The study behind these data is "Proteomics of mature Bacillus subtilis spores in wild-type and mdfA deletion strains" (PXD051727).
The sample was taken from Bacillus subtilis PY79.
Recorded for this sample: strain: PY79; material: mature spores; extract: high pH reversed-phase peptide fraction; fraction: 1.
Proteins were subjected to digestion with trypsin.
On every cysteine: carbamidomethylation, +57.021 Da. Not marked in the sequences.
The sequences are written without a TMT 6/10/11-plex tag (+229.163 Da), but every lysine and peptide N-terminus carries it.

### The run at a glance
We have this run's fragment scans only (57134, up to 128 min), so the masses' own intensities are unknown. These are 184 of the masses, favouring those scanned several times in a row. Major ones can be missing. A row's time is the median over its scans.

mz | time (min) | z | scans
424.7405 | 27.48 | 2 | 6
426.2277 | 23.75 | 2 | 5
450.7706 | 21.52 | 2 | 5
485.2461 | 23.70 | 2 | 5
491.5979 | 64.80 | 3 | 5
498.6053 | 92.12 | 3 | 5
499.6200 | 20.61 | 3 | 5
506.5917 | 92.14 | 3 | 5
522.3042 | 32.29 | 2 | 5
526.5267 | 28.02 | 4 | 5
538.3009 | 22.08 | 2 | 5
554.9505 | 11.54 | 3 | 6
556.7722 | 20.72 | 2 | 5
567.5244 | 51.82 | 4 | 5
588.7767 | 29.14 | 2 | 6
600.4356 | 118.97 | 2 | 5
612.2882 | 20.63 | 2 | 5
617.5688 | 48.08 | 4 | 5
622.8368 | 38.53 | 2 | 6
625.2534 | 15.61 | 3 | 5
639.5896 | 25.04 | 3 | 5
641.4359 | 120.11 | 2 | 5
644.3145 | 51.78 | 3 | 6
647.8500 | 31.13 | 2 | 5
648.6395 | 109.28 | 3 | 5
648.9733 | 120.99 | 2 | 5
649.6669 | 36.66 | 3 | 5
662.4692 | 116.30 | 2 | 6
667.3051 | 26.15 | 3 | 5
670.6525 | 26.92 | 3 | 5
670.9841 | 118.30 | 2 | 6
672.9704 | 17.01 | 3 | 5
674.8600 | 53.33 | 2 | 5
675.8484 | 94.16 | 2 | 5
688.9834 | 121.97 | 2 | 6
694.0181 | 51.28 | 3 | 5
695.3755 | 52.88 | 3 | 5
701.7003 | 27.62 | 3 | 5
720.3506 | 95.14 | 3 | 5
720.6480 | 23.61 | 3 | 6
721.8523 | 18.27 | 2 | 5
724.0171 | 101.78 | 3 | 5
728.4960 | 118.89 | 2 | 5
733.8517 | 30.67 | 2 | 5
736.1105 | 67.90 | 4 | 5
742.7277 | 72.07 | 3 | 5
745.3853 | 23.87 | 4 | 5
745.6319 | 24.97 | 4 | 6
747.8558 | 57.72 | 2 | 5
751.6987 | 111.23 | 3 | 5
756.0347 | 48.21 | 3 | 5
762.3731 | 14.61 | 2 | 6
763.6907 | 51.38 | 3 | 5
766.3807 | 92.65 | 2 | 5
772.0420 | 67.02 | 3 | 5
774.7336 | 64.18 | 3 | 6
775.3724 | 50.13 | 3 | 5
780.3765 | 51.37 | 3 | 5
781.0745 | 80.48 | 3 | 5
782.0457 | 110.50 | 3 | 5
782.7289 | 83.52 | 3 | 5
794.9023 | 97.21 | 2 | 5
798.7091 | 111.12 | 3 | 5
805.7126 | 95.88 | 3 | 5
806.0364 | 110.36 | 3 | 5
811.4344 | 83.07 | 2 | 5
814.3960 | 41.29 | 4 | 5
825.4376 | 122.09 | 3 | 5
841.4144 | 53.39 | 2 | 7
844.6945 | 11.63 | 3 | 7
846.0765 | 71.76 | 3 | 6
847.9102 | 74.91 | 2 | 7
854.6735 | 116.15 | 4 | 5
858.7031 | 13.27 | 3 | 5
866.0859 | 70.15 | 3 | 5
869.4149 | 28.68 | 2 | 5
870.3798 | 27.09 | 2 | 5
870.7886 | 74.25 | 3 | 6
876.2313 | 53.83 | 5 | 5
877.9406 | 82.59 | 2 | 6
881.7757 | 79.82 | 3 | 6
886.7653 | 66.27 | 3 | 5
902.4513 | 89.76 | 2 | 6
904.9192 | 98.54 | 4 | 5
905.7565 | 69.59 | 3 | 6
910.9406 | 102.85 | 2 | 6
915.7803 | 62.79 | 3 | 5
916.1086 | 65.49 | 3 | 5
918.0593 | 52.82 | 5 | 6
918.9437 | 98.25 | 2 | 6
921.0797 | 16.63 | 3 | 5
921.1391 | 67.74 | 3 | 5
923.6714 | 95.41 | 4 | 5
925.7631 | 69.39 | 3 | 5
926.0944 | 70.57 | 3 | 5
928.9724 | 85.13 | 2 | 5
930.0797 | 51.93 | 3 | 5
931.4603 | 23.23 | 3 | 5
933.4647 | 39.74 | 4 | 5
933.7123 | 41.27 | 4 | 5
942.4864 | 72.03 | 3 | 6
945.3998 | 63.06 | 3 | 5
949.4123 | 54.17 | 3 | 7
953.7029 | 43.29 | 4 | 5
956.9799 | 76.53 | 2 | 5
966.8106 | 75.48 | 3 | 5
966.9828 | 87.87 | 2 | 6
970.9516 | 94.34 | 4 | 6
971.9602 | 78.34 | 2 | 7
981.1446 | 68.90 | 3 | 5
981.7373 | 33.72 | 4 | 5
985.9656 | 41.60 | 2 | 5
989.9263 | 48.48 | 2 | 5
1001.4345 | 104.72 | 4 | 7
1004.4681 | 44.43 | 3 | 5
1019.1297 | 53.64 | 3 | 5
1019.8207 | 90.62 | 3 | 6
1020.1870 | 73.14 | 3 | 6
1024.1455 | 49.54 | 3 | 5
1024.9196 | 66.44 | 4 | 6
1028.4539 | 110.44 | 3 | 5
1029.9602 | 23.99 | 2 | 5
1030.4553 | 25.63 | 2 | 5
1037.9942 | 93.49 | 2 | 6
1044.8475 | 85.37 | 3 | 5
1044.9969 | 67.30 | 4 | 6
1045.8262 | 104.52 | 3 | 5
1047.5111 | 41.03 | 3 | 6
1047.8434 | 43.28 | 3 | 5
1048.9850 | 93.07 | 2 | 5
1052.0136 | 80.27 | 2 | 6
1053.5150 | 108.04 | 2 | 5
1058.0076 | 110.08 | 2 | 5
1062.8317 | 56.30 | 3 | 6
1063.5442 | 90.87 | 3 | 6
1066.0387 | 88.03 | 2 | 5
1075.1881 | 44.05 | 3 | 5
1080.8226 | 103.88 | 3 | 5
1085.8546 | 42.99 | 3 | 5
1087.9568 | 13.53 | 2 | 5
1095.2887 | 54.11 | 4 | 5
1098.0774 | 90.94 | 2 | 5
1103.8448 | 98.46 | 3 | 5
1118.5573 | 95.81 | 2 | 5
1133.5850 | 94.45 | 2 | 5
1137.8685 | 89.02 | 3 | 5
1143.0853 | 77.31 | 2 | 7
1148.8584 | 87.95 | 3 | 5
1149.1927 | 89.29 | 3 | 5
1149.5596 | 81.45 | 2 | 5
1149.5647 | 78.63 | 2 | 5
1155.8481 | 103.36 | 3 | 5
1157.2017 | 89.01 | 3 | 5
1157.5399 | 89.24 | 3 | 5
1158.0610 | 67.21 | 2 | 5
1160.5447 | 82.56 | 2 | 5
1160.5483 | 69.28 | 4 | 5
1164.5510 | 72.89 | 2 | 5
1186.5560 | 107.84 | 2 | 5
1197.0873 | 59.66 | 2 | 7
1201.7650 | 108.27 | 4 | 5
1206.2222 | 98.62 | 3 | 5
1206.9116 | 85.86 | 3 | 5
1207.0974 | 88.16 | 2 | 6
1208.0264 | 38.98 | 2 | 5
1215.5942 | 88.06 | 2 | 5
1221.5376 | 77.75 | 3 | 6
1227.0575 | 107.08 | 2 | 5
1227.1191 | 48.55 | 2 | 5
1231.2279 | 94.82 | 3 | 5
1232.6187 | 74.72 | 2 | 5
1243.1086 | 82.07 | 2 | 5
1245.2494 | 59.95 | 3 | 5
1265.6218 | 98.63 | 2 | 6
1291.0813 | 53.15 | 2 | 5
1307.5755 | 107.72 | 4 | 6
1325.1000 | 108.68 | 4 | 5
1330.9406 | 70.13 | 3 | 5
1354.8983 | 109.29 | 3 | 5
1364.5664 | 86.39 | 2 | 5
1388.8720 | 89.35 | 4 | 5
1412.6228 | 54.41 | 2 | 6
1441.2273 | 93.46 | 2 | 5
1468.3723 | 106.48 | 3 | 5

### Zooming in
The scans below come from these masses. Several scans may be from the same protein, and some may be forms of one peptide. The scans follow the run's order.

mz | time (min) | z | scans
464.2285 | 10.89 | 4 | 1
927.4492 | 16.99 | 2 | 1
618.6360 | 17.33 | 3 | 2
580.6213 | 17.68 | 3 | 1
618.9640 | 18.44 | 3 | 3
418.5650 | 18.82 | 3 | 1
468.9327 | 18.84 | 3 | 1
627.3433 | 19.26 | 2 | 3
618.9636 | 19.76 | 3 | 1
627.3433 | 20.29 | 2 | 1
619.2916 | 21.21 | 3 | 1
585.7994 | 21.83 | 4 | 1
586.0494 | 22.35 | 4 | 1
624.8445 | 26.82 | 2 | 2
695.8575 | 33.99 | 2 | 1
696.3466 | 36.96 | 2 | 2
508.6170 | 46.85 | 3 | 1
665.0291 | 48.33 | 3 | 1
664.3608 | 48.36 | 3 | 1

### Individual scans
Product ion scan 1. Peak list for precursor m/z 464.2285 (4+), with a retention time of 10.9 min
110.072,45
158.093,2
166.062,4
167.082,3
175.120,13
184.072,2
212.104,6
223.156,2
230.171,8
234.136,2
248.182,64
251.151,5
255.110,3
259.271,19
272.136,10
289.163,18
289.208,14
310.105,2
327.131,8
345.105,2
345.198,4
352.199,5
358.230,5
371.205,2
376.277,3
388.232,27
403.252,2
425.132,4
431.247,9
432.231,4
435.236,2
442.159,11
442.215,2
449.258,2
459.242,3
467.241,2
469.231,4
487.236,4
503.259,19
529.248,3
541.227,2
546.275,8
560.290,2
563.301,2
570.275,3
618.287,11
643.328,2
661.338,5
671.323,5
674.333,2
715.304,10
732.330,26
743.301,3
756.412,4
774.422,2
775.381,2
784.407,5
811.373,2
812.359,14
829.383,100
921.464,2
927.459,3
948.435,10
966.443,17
Possible sequences:
#1 NSDQTIHPNDDVNR	99%
From: Fumarate hydratase class II (fumC, P07343)
Peak identities:
175.120 → y1
289.163 → y2
388.232 → y3
503.259 → y4
618.287 → y5
732.330 → y6
829.383 → y7
966.443 → y8
431.247 → b2
546.275 → b3
674.333 → b4
775.381 → b5
158.093 → y1-NH3
272.136 → y2-NH3
371.205 → y3-NH3
715.304 → y6-NH3
811.373 → y7-H2O
812.359 → y7-NH3
948.435 → y8-H2O
529.248 → b3-NH3
403.252 → a2
927.459 → precursor 2+
212.104 → int(PN)
223.156 → int(IH-CO)
251.151 → int(IH)
327.131 → int(PND)
345.105 → int(NDD)
352.199 → int(TIH)
442.159 → int(PNDD)
541.227 → int(PNDDV)
110.072 → immonium H
230.171 → tag ion

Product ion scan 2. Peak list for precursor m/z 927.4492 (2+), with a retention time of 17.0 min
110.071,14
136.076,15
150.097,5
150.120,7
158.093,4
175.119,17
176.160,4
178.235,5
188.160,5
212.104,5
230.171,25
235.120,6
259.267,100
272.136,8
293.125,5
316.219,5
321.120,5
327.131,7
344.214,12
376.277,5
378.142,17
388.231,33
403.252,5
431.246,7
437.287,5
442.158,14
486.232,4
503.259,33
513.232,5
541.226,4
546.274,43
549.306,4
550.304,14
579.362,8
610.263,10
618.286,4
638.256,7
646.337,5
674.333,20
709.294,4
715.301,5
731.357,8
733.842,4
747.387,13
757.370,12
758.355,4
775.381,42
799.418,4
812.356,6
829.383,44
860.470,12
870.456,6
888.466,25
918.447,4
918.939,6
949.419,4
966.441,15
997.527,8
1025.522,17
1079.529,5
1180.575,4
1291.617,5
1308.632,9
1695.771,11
Same neutral mass as scan 1, in a different charge state, but 6 min later. The peaks in common include scan 1's b4, b5, y1, y3, y4, y5, y7 and y8.
Possible sequences:
#1 NSDQTIHPNDDVNR	99%
From: Fumarate hydratase class II (fumC, P07343)
Peak identities:
175.119 → y1
388.231 → y3
503.259 → y4
618.286 → y5
829.383 → y7
966.441 → y8
1079.529 → y9
1180.575 → y10
1308.632 → y11
344.214 → b1
431.246 → b2
546.274 → b3
674.333 → b4
775.381 → b5
888.466 → b6
1025.522 → b7
733.842 → b11 2+
158.093 → y1-NH3
272.136 → y2-NH3
486.232 → y4-NH3
715.301 → y6-NH3
812.356 → y7-NH3
949.419 → y8-NH3
1291.617 → y11-NH3
757.370 → b5-H2O
758.355 → b5-NH3
870.456 → b6-H2O
316.219 → a1
403.252 → a2
646.337 → a4
747.387 → a5
860.470 → a6
997.527 → a7
918.447 → precursor-H2O 2+
918.939 → precursor-NH3 2+
212.104 → int(PN)
235.120 → int(HP)
327.131 → int(PND)
442.158 → int(PNDD)
541.226 → int(PNDDV)
110.071 → immonium H
230.171 → tag ion

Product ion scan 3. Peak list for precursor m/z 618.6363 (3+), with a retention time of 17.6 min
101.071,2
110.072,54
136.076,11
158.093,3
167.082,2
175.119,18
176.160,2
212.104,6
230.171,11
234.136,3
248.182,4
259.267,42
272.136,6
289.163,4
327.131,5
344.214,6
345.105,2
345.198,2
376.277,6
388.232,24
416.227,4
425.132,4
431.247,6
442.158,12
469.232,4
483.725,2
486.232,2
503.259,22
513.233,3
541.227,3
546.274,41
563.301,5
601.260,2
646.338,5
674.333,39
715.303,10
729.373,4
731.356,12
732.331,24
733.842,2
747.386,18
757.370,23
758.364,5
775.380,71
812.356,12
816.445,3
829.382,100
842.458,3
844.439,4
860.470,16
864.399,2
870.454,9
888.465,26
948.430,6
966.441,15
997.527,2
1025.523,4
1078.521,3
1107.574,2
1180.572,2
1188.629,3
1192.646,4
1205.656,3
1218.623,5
Same neutral mass as scan 1, at another charge, but 7 min later. Recurring here: scan 1's b5, y1, y2, y3, y4, y6, y7 and y8.
Possible sequences:
#1 NSDQTIHPNDDVNR	99%
From: Fumarate hydratase class II (fumC, P07343)
Peak identities:
175.119 → y1
289.163 → y2
388.232 → y3
503.259 → y4
732.331 → y6
829.382 → y7
966.441 → y8
483.725 → y8 2+
1180.572 → y10
344.214 → b1
431.247 → b2
546.274 → b3
674.333 → b4
775.380 → b5
888.465 → b6
1025.523 → b7
733.842 → b11 2+
158.093 → y1-NH3
272.136 → y2-NH3
486.232 → y4-NH3
601.260 → y5-NH3
715.303 → y6-NH3
812.356 → y7-NH3
948.430 → y8-H2O
757.370 → b5-H2O
870.454 → b6-H2O
646.338 → a4
747.386 → a5
860.470 → a6
997.527 → a7
212.104 → int(PN)
327.131 → int(PND)
345.105 → int(NDD)
442.158 → int(PNDD)
541.227 → int(PNDDV)
101.071 → immonium Q
110.072 → immonium H
230.171 → tag ion

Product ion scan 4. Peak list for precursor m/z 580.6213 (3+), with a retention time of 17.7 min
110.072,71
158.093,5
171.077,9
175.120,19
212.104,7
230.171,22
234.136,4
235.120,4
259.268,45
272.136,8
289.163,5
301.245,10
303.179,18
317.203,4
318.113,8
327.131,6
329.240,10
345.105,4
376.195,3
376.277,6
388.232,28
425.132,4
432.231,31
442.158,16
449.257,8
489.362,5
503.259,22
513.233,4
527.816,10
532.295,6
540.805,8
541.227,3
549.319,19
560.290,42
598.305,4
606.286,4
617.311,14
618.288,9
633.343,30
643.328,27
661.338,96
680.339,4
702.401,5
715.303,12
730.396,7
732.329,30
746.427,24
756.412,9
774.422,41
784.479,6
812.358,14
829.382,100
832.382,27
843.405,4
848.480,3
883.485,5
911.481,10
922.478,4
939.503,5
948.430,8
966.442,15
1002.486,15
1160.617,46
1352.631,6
Compared with scan 2, the neutral mass is about 114.04 Da lighter. Recurring here: scan 2's y1, y3, y4, y5, y7 and y8. Shifted by that mass: that scan's b2 to 317.203 (b1 here), b3 to 432.231 (b2 here), b4 to 560.290 (b3 here), b5 to 661.338 (b4 here), b6 to 774.422 (b5 here).
Possible sequences:
#1 SDQTIHPNDDVNR	99%
From: Fumarate hydratase class II (fumC, P07343)
Peak identities:
175.120 → y1
289.163 → y2
388.232 → y3
503.259 → y4
618.288 → y5
732.329 → y6
829.382 → y7
966.442 → y8
317.203 → b1
432.231 → b2
560.290 → b3
661.338 → b4
774.422 → b5
911.481 → b6
1352.631 → b10
158.093 → y1-NH3
272.136 → y2-NH3
715.303 → y6-NH3
812.358 → y7-NH3
948.430 → y8-H2O
643.328 → b4-H2O
756.412 → b5-H2O
532.295 → a3
633.343 → a4
746.427 → a5
883.485 → a6
212.104 → int(PN)
235.120 → int(HP)
327.131 → int(PND)
345.105 → int(NDD)
442.158 → int(PNDD)
541.227 → int(PNDDV)
110.072 → immonium H
230.171 → tag ion

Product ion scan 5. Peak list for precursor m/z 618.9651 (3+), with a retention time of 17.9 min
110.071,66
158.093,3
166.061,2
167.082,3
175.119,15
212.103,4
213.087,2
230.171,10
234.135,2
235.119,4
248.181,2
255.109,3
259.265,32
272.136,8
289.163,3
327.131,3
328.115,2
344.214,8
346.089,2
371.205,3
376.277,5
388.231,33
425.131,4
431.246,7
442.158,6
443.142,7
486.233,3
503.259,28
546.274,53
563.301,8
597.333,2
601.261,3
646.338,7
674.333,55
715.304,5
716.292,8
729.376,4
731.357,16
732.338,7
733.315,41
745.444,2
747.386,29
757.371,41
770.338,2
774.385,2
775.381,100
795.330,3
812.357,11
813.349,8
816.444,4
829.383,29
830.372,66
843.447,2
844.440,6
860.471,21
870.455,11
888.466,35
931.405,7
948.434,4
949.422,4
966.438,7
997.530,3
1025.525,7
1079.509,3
Possible sequences:
#1 NSDQTIHPNDDVNR as its M+1 isotope	85%
#2 something else	15%
From: Fumarate hydratase class II (fumC, P07343)
Peak identities:
175.119 → y1
289.163 → y2
388.231 → y3
503.259 → y4
829.383 → y7
966.438 → y8
344.214 → b1
431.246 → b2
546.274 → b3
674.333 → b4
775.381 → b5
888.466 → b6
1025.525 → b7
158.093 → y1-NH3
272.136 → y2-NH3
371.205 → y3-NH3
486.233 → y4-NH3
601.261 → y5-NH3
715.304 → y6-NH3
812.357 → y7-NH3
948.434 → y8-H2O
949.422 → y8-NH3
757.371 → b5-H2O
870.455 → b6-H2O
646.338 → a4
747.386 → a5
860.471 → a6
997.530 → a7
212.103 → int(PN)
235.119 → int(HP)
327.131 → int(PND)
442.158 → int(PNDD)
110.071 → immonium H
230.171 → tag ion

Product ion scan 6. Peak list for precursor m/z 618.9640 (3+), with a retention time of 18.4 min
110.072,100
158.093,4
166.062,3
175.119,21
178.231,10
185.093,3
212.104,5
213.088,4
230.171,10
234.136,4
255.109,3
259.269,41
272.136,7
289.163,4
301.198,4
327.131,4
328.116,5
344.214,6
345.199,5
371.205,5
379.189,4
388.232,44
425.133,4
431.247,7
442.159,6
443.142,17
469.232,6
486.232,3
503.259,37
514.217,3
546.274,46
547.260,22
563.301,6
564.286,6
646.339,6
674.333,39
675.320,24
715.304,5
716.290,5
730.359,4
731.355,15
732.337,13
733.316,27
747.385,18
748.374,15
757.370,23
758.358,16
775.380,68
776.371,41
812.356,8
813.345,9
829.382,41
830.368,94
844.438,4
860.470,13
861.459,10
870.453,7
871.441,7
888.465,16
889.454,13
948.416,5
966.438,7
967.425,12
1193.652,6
Compared with scan 3, this peptide measures about 0.98 Da heavier. The peaks in common include that scan's b3, b4, b5, b6, y1, y2, y3 and y4. Moved by the same mass: scan 3's y6 to 733.316, y7 to 830.368, y8 to 967.425.
Possible sequences:
#1 NSDQTIHPN[+0.9840]DDVNR	85%
#2 something else	15%
From: Fumarate hydratase class II (fumC, P07343)
Peak identities:
175.119 → y1
289.163 → y2
388.232 → y3
503.259 → y4
733.316 → y6
830.368 → y7
967.425 → y8
344.214 → b1
431.247 → b2
546.274 → b3
674.333 → b4
775.380 → b5
888.465 → b6
158.093 → y1-NH3
272.136 → y2-NH3
371.205 → y3-NH3
486.232 → y4-NH3
715.304 → y6-H2O
716.290 → y6-NH3
812.356 → y7-H2O
813.345 → y7-NH3
757.370 → b5-H2O
758.358 → b5-NH3
870.453 → b6-H2O
871.441 → b6-NH3
646.339 → a4
747.385 → a5
860.470 → a6
185.093 → int(PN[+0.9840]-CO)
213.088 → int(PN[+0.9840])
328.116 → int(PN[+0.9840]D)
443.142 → int(PN[+0.9840]DD)
110.072 → immonium H
230.171 → tag ion

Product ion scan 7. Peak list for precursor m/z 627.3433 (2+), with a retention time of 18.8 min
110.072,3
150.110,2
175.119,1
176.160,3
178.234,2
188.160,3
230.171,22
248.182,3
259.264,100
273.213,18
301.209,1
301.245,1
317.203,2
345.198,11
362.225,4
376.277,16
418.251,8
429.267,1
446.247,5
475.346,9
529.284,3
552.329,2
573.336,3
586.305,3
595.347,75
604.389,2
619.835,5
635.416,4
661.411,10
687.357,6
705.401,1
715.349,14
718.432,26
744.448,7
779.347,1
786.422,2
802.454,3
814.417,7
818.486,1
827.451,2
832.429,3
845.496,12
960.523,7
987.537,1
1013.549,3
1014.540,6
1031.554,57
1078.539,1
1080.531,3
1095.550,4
Possible sequences:
#1 DTM[+15.9949]GEVK	90%
From: Fumarate hydratase class II (fumC, P07343)
Peak identities:
376.277 → y1
475.346 → y2
604.389 → y3
661.411 → y4
345.198 → b1
446.247 → b2
779.347 → b5
744.448 → y5-CH4SO
845.496 → y6-CH4SO
529.284 → b3-CH4SO
586.305 → b4-CH4SO
715.349 → b5-CH4SO
814.417 → b6-CH4SO
317.203 → a1
418.251 → a2
595.347 → precursor-CH4SO 2+
230.171 → tag ion

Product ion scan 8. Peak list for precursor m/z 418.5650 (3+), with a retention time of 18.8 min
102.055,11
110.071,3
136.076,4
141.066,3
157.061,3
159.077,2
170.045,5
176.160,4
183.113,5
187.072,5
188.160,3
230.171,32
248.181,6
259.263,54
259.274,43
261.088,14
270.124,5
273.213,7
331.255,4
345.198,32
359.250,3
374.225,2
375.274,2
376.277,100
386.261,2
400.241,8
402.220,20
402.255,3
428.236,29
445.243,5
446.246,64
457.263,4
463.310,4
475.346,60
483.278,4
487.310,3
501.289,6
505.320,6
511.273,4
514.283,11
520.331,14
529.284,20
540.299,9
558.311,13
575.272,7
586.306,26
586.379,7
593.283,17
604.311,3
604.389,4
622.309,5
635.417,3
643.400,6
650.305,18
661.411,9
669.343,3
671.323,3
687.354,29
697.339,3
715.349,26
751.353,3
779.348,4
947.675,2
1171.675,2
The same neutral mass as scan 7, at another charge and at about the same time. The peaks in common include scan 7's b1, b2, b5, y1, y2, y3 and y4.
Possible sequences:
#1 DTM[+15.9949]GEVK	99%
From: Fumarate hydratase class II (fumC, P07343)
Peak identities:
376.277 → y1
475.346 → y2
604.389 → y3
661.411 → y4
345.198 → b1
446.246 → b2
593.283 → b3
650.305 → b4
779.348 → b5
359.250 → y1-NH3
586.379 → y3-H2O
643.400 → y4-H2O
428.236 → b2-H2O
529.284 → b3-CH4SO
575.272 → b3-H2O
586.306 → b4-CH4SO
715.349 → b5-CH4SO
622.309 → a4
751.353 → a5
159.077 → int(GE-CO)
187.072 → int(GE)
102.055 → immonium E
230.171 → tag ion

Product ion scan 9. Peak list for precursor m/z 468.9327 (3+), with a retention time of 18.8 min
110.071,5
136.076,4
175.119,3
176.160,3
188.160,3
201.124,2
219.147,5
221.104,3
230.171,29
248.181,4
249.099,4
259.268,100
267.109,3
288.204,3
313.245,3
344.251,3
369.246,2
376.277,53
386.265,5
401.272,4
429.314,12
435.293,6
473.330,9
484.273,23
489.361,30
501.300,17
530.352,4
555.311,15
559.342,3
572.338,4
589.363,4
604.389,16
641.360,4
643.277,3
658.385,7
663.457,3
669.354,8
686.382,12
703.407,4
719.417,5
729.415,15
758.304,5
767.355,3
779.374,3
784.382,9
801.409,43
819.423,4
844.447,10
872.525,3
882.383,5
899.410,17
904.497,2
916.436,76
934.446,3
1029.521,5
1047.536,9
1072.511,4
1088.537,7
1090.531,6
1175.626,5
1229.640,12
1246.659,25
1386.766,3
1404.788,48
Possible sequences:
#1 RDANDDLK	99%
From: Ribosome-recycling factor (frr, P81101)
Peak identities:
376.277 → y1
489.361 → y2
604.389 → y3
719.417 → y4
904.497 → y6
501.300 → b2
572.338 → b3
686.382 → b4
801.409 → b5
916.436 → b6
1029.521 → b7
484.273 → b2-NH3
555.311 → b3-NH3
669.354 → b4-NH3
784.382 → b5-NH3
899.410 → b6-NH3
658.385 → a4
1404.788 → precursor
230.171 → tag ion

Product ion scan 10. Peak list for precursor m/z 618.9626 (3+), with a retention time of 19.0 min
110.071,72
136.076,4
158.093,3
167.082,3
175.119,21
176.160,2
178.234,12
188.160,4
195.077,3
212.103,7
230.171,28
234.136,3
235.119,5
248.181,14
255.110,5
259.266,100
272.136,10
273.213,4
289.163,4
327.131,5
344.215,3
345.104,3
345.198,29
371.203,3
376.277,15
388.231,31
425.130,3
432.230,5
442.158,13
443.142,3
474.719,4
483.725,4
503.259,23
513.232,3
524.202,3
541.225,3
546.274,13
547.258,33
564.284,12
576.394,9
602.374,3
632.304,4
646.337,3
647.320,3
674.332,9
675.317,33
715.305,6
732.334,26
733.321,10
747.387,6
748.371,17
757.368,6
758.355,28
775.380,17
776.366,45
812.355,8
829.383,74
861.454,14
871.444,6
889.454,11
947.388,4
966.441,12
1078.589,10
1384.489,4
Same precursor as scan 6. A modification may sit on another residue here, which would move the fragments between the two sites. Recurring here: scan 6's y1, y2, y3 and y4.
Possible sequences:
#1 N[+0.9840]SDQTIHPNDDVNR	98%
From: Fumarate hydratase class II (fumC, P07343)
Peak identities:
175.119 → y1
289.163 → y2
388.231 → y3
503.259 → y4
732.334 → y6
829.383 → y7
966.441 → y8
483.725 → y8 2+
345.198 → b1
432.230 → b2
547.258 → b3
675.317 → b4
776.366 → b5
889.454 → b6
158.093 → y1-NH3
272.136 → y2-NH3
371.203 → y3-NH3
715.305 → y6-NH3
812.355 → y7-NH3
474.719 → y8-H2O 2+
758.355 → b5-H2O
871.444 → b6-H2O
647.320 → a4
748.371 → a5
861.454 → a6
212.103 → int(PN)
235.119 → int(HP)
327.131 → int(PND)
345.104 → int(NDD)
442.158 → int(PNDD)
541.225 → int(PNDDV)
110.071 → immonium H
230.171 → tag ion

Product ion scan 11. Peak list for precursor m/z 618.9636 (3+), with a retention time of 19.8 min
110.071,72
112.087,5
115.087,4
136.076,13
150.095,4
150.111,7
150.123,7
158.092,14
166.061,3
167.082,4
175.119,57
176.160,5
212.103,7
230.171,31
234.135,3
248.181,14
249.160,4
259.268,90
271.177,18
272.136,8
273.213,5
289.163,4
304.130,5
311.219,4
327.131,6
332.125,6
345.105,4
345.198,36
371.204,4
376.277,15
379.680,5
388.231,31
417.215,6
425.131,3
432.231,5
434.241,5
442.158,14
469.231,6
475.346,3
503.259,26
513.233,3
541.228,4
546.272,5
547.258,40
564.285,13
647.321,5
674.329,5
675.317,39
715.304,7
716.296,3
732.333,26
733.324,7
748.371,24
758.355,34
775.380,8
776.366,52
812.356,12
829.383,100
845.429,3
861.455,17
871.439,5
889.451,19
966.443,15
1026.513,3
The same precursor as scan 6. A modification may sit on another residue here, which would move the fragments between the two sites. The peaks in common include that scan's y1, y2, y3 and y4.
Possible sequences:
#1 N[+0.9840]SDQTIHPNDDVNR	99%
From: Fumarate hydratase class II (fumC, P07343)
Peak identities:
175.119 → y1
289.163 → y2
388.231 → y3
503.259 → y4
732.333 → y6
829.383 → y7
966.443 → y8
345.198 → b1
432.231 → b2
547.258 → b3
675.317 → b4
776.366 → b5
889.451 → b6
1026.513 → b7
158.092 → y1-NH3
272.136 → y2-NH3
371.204 → y3-NH3
715.304 → y6-NH3
812.356 → y7-NH3
758.355 → b5-H2O
871.439 → b6-H2O
647.321 → a4
748.371 → a5
861.455 → a6
212.103 → int(PN)
327.131 → int(PND)
345.105 → int(NDD)
442.158 → int(PNDD)
541.228 → int(PNDDV)
110.071 → immonium H
112.087 → immonium R-NH3
230.171 → tag ion

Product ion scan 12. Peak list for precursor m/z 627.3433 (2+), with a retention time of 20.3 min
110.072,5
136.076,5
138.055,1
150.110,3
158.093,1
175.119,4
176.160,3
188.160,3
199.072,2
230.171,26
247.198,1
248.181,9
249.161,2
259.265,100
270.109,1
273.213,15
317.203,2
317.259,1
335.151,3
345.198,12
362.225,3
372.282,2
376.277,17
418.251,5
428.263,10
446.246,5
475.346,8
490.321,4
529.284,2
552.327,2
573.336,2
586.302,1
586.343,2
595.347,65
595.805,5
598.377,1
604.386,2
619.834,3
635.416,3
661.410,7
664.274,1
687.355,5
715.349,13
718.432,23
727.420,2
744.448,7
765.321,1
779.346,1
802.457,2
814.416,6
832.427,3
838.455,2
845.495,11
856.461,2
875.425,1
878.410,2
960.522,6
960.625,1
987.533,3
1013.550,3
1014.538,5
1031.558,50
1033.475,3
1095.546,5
The same precursor as scan 7, but 2 min later. Recurring here: scan 7's b1, b2, b5, y1, y2, y3 and y4.
Possible sequences:
#1 DTM[+15.9949]GEVK	90%
From: Fumarate hydratase class II (fumC, P07343)
Peak identities:
376.277 → y1
475.346 → y2
604.386 → y3
661.410 → y4
345.198 → b1
446.246 → b2
779.346 → b5
878.410 → b6
744.448 → y5-CH4SO
845.495 → y6-CH4SO
529.284 → b3-CH4SO
586.302 → b4-CH4SO
715.349 → b5-CH4SO
814.416 → b6-CH4SO
317.203 → a1
418.251 → a2
595.347 → precursor-CH4SO 2+
230.171 → tag ion

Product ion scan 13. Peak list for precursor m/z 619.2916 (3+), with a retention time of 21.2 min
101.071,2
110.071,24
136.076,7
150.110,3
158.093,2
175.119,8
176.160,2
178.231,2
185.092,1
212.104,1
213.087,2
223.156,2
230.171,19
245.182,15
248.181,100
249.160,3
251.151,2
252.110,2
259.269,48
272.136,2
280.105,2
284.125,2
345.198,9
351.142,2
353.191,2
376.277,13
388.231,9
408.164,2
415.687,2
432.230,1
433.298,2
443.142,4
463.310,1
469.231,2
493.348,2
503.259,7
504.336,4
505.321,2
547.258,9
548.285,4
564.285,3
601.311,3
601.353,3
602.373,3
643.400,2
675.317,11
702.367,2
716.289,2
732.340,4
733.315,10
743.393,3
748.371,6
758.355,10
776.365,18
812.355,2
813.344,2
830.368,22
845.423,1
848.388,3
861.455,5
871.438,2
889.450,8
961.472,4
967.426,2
Relative to scan 6, the neutral mass is about 0.98 Da heavier. The peaks in common include scan 6's y1, y3, y4, y6, y7 and y8. Moved by the same mass: that scan's b1 to 345.198, b2 to 432.230, b3 to 547.258, b4 to 675.317, b5 to 776.365.
Possible sequences:
#1 N[+0.9840]SDQTIHPN[+0.9840]DDVNR	99%
From: Fumarate hydratase class II (fumC, P07343)
Peak identities:
175.119 → y1
388.231 → y3
503.259 → y4
733.315 → y6
830.368 → y7
415.687 → y7 2+
967.426 → y8
345.198 → b1
432.230 → b2
547.258 → b3
675.317 → b4
776.365 → b5
889.450 → b6
158.093 → y1-NH3
272.136 → y2-NH3
716.289 → y6-NH3
812.355 → y7-H2O
813.344 → y7-NH3
758.355 → b5-H2O
871.438 → b6-H2O
748.371 → a5
861.455 → a6
443.142 → int(PN[+0.9840]DD)
101.071 → immonium Q
110.071 → immonium H
230.171 → tag ion

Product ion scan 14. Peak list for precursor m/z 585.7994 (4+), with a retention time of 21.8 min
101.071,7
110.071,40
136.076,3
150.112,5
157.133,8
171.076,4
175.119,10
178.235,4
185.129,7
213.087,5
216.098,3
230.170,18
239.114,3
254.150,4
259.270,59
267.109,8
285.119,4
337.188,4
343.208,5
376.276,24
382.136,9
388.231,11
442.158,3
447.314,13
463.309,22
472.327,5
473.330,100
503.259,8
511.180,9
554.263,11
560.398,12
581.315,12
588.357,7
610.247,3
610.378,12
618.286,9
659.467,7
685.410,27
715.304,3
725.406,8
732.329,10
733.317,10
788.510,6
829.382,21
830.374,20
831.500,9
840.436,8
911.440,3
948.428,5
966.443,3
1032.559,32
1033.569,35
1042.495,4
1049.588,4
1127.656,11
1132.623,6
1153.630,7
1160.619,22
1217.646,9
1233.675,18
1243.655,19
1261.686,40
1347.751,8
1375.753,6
Compared with scan 3, this peptide measures about 486.28 Da heavier. Shared peaks include scan 3's y1, y3, y4, y6, y7 and y8. Moved by the same mass: scan 3's b5 to 1261.686 (b7 here).
Possible sequences:
#1 EKNSDQTIHPNDDVNR	90%
From: Fumarate hydratase class II (fumC, P07343)
Peak identities:
175.119 → y1
388.231 → y3
503.259 → y4
618.286 → y5
732.329 → y6
829.382 → y7
966.443 → y8
1261.686 → b7
715.304 → y6-NH3
948.428 → y8-H2O
442.158 → int(PNDD)
101.071 → immonium Q
110.071 → immonium H
230.170 → tag ion

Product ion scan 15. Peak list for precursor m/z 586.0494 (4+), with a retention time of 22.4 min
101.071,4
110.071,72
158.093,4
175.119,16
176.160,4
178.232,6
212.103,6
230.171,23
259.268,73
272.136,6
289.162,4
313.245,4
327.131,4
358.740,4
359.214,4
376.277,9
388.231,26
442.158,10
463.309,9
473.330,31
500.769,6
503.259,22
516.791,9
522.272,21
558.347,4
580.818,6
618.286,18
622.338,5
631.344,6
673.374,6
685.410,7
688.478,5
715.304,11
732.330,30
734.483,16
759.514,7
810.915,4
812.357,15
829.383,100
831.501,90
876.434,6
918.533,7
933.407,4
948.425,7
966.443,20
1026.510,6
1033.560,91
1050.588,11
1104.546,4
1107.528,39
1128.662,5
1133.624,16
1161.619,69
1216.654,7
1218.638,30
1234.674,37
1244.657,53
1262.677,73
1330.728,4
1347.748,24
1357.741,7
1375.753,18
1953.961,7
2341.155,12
Against scan 14, this peptide measures about 1.00 Da heavier. Recurring here: that scan's y1, y3, y4, y5, y6, y7 and y8. Shifted by that mass: scan 14's b7 to 1262.677.
Possible sequences:
#1 EKN[+0.9840]SDQTIHPNDDVNR	99%
From: Fumarate hydratase class II (fumC, P07343)
Peak identities:
175.119 → y1
289.162 → y2
388.231 → y3
503.259 → y4
618.286 → y5
732.330 → y6
829.383 → y7
966.443 → y8
359.214 → b1
358.740 → b2 2+
831.501 → b3
918.533 → b4
1033.560 → b5
1161.619 → b6
1262.677 → b7
1375.753 → b8
1953.961 → b13
158.093 → y1-NH3
272.136 → y2-NH3
715.304 → y6-NH3
812.357 → y7-NH3
948.425 → y8-H2O
1244.657 → b7-H2O
1357.741 → b8-H2O
688.478 → a2
1133.624 → a6
1234.674 → a7
212.103 → int(PN)
327.131 → int(PND)
442.158 → int(PNDD)
101.071 → immonium Q
110.071 → immonium H
230.171 → tag ion

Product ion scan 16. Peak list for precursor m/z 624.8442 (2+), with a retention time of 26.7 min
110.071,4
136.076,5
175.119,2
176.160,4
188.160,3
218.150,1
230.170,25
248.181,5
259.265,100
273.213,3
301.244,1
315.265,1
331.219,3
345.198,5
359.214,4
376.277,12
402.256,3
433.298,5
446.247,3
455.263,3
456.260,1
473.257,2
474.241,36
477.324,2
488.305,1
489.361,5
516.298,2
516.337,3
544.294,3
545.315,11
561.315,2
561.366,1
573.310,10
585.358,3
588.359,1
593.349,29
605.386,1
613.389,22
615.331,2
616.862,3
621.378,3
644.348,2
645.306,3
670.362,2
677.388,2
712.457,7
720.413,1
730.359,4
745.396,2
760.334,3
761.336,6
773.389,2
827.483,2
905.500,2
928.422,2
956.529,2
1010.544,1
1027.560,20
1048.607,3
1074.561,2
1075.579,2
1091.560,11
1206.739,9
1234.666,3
Against scan 9, this peptide measures about 156.10 Da lighter. Recurring here: that scan's y1 and y2. Moved by the same mass: that scan's b2 to 345.198 (b1 here), b5 to 645.306 (b4 here), b6 to 760.334 (b5 here).
Possible sequences:
#1 DANDDLK	90%
From: Ribosome-recycling factor (frr, P81101)
Peak identities:
376.277 → y1
489.361 → y2
345.198 → b1
645.306 → b4
760.334 → b5
230.170 → tag ion

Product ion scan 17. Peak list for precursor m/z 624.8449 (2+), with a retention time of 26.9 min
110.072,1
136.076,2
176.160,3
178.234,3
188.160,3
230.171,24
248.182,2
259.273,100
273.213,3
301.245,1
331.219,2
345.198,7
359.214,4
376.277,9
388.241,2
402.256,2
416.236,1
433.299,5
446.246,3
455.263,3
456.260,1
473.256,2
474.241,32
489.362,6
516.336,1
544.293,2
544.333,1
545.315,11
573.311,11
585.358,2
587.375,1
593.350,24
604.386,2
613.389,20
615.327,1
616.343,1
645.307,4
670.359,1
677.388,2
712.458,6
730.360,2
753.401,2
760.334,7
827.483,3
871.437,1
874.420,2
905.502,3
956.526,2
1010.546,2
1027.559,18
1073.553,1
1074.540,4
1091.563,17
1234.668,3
Same precursor as scan 16 and at about the same time. The peaks in common include scan 16's b1, b4, b5, y1 and y2.
Possible sequences:
#1 DANDDLK	90%
From: Ribosome-recycling factor (frr, P81101)
Peak identities:
376.277 → y1
489.362 → y2
604.386 → y3
345.198 → b1
416.236 → b2
645.307 → b4
760.334 → b5
388.241 → a2
230.171 → tag ion

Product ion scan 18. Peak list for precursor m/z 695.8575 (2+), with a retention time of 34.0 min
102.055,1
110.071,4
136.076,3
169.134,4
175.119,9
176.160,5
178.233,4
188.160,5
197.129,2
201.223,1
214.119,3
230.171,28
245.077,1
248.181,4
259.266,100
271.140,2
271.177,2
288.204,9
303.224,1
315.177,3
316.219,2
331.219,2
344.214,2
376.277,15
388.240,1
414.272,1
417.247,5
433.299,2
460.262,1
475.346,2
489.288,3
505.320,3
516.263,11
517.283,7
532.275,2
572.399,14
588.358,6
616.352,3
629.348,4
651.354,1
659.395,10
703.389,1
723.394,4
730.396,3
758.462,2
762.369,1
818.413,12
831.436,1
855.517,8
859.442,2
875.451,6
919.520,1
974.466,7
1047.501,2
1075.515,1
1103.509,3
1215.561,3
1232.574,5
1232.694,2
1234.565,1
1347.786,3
Possible sequences:
#1 NGDITEDELR	90%
From: Ribosome-recycling factor (frr, P81101)
Peak identities:
175.119 → y1
288.204 → y2
417.247 → y3
532.275 → y4
762.369 → y6
875.451 → y7
1047.501 → y9
344.214 → b1
516.263 → b3
629.348 → b4
730.396 → b5
859.442 → b6
974.466 → b7
1103.509 → b8
271.177 → y2-NH3
316.219 → a1
1075.515 → a8
102.055 → immonium E
230.171 → tag ion
Looks chimeric with: TGEVSDPVK [z=2] - y1 376.277, b2 388.240, y2 475.346, b3 517.283, y3 572.399, b4 616.352, b5 703.389, b6 818.413

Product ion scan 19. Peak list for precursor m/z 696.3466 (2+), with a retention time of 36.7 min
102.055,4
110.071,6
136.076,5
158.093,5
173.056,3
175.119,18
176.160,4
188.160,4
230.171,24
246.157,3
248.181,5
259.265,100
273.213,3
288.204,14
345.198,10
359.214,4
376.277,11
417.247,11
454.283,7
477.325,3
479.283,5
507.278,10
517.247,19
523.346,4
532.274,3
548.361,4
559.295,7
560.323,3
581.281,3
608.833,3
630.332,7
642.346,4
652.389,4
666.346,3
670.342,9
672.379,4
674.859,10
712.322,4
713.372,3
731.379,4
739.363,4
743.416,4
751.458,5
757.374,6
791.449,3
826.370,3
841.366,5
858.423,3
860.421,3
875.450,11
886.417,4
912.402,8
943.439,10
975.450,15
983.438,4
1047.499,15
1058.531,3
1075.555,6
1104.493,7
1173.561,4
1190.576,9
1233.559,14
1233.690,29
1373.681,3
Against scan 18, the neutral mass is about 0.98 Da heavier. Recurring here: scan 18's y1, y2, y3, y4, y7 and y9. Moved by the same mass: scan 18's b1 to 345.198, b3 to 517.247, b4 to 630.332, b5 to 731.379, b6 to 860.421.
Possible sequences:
#1 N[+0.9840]GDITEDELR	99%
From: Ribosome-recycling factor (frr, P81101)
Peak identities:
175.119 → y1
288.204 → y2
417.247 → y3
532.274 → y4
875.450 → y7
1047.499 → y9
345.198 → b1
517.247 → b3
630.332 → b4
731.379 → b5
860.421 → b6
975.450 → b7
1104.493 → b8
158.093 → y1-NH3
858.423 → y7-NH3
713.372 → b5-H2O
102.055 → immonium E
230.171 → tag ion

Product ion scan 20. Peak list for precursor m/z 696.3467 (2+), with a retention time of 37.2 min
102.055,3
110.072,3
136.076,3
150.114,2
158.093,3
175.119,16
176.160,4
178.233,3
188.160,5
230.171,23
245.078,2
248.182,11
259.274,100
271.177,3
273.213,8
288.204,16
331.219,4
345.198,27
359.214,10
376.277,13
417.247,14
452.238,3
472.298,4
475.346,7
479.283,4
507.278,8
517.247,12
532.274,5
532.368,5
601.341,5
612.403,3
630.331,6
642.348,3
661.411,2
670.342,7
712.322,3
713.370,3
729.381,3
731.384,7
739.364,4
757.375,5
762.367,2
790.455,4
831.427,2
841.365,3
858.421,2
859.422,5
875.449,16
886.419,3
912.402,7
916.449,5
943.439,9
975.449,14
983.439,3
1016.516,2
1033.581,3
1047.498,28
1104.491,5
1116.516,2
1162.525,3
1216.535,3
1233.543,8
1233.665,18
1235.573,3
The same precursor as scan 19. The peaks in common include that scan's b7, b8, y1, y2, y3, y4, y7 and y9.
Possible sequences:
#1 N[+0.9840]GDITEDELR	99%
From: Ribosome-recycling factor (frr, P81101)
Peak identities:
175.119 → y1
288.204 → y2
417.247 → y3
532.274 → y4
762.367 → y6
875.449 → y7
1047.498 → y9
345.198 → b1
517.247 → b3
630.331 → b4
731.384 → b5
975.449 → b7
1104.491 → b8
158.093 → y1-NH3
271.177 → y2-NH3
858.421 → y7-NH3
713.370 → b5-H2O
102.055 → immonium E
230.171 → tag ion

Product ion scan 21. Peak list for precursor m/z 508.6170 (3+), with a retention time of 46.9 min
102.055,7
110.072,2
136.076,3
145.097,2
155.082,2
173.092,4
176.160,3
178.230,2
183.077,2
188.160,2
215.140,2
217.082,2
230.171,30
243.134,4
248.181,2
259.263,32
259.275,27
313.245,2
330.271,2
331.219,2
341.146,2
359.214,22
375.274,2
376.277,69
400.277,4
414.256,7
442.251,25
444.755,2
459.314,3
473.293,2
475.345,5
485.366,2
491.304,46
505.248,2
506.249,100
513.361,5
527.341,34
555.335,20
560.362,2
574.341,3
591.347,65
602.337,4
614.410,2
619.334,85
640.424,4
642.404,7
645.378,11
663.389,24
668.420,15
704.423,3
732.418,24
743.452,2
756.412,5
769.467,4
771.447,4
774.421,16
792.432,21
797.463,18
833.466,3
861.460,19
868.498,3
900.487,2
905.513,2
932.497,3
Possible sequences:
#1 EM[+15.9949]ILEATDK	99%
From: Fumarate hydratase class II (fumC, P07343)
Peak identities:
376.277 → y1
491.304 → y2
663.389 → y4
792.432 → y5
905.513 → y6
359.214 → b1
506.249 → b2
619.334 → b3
732.418 → b4
861.460 → b5
932.497 → b6
473.293 → y2-H2O
574.341 → y3-H2O
645.378 → y4-H2O
774.421 → y5-H2O
442.251 → b2-CH4SO
555.335 → b3-CH4SO
668.420 → b4-CH4SO
797.463 → b5-CH4SO
868.498 → b6-CH4SO
331.219 → a1
704.423 → a4
833.466 → a5
145.097 → int(AT-CO)
155.082 → int(AT-H2O)
173.092 → int(AT)
215.140 → int(LE-CO)
217.082 → int(TD)
243.134 → int(LE)
102.055 → immonium E
230.171 → tag ion

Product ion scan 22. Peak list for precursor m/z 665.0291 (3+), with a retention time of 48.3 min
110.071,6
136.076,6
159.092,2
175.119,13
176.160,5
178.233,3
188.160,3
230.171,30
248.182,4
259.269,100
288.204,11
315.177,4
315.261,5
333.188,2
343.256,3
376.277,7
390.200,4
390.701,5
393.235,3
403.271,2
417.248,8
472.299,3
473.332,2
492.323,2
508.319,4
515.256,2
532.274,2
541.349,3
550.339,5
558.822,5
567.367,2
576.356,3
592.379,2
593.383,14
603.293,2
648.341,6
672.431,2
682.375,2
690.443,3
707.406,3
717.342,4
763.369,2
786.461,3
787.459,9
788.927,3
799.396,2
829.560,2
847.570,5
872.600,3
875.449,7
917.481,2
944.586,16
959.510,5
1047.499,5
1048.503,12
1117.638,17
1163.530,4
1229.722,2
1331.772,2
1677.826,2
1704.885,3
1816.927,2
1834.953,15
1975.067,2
Possible sequences:
#1 LEKN[+0.9840]GDITEDELR as its M+2 isotope	90%
From: Ribosome-recycling factor (frr, P81101)
Peak identities:
175.119 → y1
288.204 → y2
417.248 → y3
532.274 → y4
875.449 → y7
1047.499 → y9
343.256 → b1
472.299 → b2
829.560 → b3
944.586 → b4
558.822 → b6 2+
1229.722 → b7
315.261 → a1
230.171 → tag ion
1048.503 → y9 M+1

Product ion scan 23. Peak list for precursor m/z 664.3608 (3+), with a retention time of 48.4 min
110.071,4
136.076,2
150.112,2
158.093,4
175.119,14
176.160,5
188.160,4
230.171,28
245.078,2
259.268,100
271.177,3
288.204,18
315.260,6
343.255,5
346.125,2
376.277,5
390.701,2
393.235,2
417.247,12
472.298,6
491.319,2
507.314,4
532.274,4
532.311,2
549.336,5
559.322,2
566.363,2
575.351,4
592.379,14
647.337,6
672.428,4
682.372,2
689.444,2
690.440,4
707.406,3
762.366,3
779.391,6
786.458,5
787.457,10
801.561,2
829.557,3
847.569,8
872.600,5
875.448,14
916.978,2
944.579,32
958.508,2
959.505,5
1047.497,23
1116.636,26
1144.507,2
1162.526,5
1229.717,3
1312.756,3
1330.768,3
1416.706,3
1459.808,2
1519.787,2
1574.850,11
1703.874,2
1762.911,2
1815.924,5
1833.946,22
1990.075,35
Relative to scan 20, this peptide measures about 599.38 Da heavier. Shared peaks include that scan's y1, y2, y3, y4, y6, y7 and y9. Shifted by that mass: scan 20's b1 to 944.579 (b4 here), b3 to 1116.636 (b6 here), b4 to 1229.717 (b7 here), b5 to 1330.768 (b8 here), b8 to 1703.874 (b11 here).
Possible sequences:
#1 LEKN[+0.9840]GDITEDELR	99%
From: Ribosome-recycling factor (frr, P81101)
Peak identities:
175.119 → y1
288.204 → y2
417.247 → y3
532.274 → y4
762.366 → y6
875.448 → y7
1047.497 → y9
1162.526 → y10
1519.787 → y11
343.255 → b1
472.298 → b2
829.557 → b3
944.579 → b4
1116.636 → b6
1229.717 → b7
1330.768 → b8
1459.808 → b9
1703.874 → b11
158.093 → y1-NH3
271.177 → y2-NH3
1144.507 → y10-H2O
1312.756 → b8-H2O
315.260 → a1
801.561 → a3
245.078 → int(ED)
346.125 → int(TED)
230.171 → tag ion

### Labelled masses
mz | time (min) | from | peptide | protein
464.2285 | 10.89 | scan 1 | NSDQTIHPNDDVNR | fumC
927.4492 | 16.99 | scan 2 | NSDQTIHPNDDVNR | fumC
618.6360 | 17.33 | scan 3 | NSDQTIHPNDDVNR | fumC
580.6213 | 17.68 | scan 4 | SDQTIHPNDDVNR | fumC
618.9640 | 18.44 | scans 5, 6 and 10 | N[+0.9840]SDQTIHPNDDVNR | fumC
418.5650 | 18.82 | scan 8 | DTM[+15.9949]GEVK | fumC
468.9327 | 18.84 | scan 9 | RDANDDLK | frr
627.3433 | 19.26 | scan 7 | DTM[+15.9949]GEVK | fumC
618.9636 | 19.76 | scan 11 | N[+0.9840]SDQTIHPNDDVNR | fumC
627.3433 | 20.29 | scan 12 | DTM[+15.9949]GEVK | fumC
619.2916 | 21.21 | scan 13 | N[+0.9840]SDQTIHPN[+0.9840]DDVNR | fumC
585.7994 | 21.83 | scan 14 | EKNSDQTIHPNDDVNR | fumC
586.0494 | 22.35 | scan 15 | EKN[+0.9840]SDQTIHPNDDVNR | fumC
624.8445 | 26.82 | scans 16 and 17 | DANDDLK | frr
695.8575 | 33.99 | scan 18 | NGDITEDELR | frr
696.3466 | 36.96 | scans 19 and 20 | N[+0.9840]GDITEDELR | frr
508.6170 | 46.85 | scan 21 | EM[+15.9949]ILEATDK | fumC
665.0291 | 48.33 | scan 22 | LEKN[+0.9840]GDITEDELR as its M+2 isotope | frr
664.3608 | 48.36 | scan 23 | LEKN[+0.9840]GDITEDELR | frr

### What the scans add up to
- Scans 1, 2, 3, 4, 5, 6, 7, 8, 10, 11, 12, 13, 14, 15 and 21: 5 peptides of Fumarate hydratase class II (fumC, P07343). These scans cover residues 8-14, 119-134 and 211-219 of its 462 residues.
- Scans 9, 16, 17, 18, 19, 20, 22 and 23: 4 peptides of Ribosome-recycling factor (frr, P81101). These scans cover residues 133-140 and 142-154 of its 185 residues.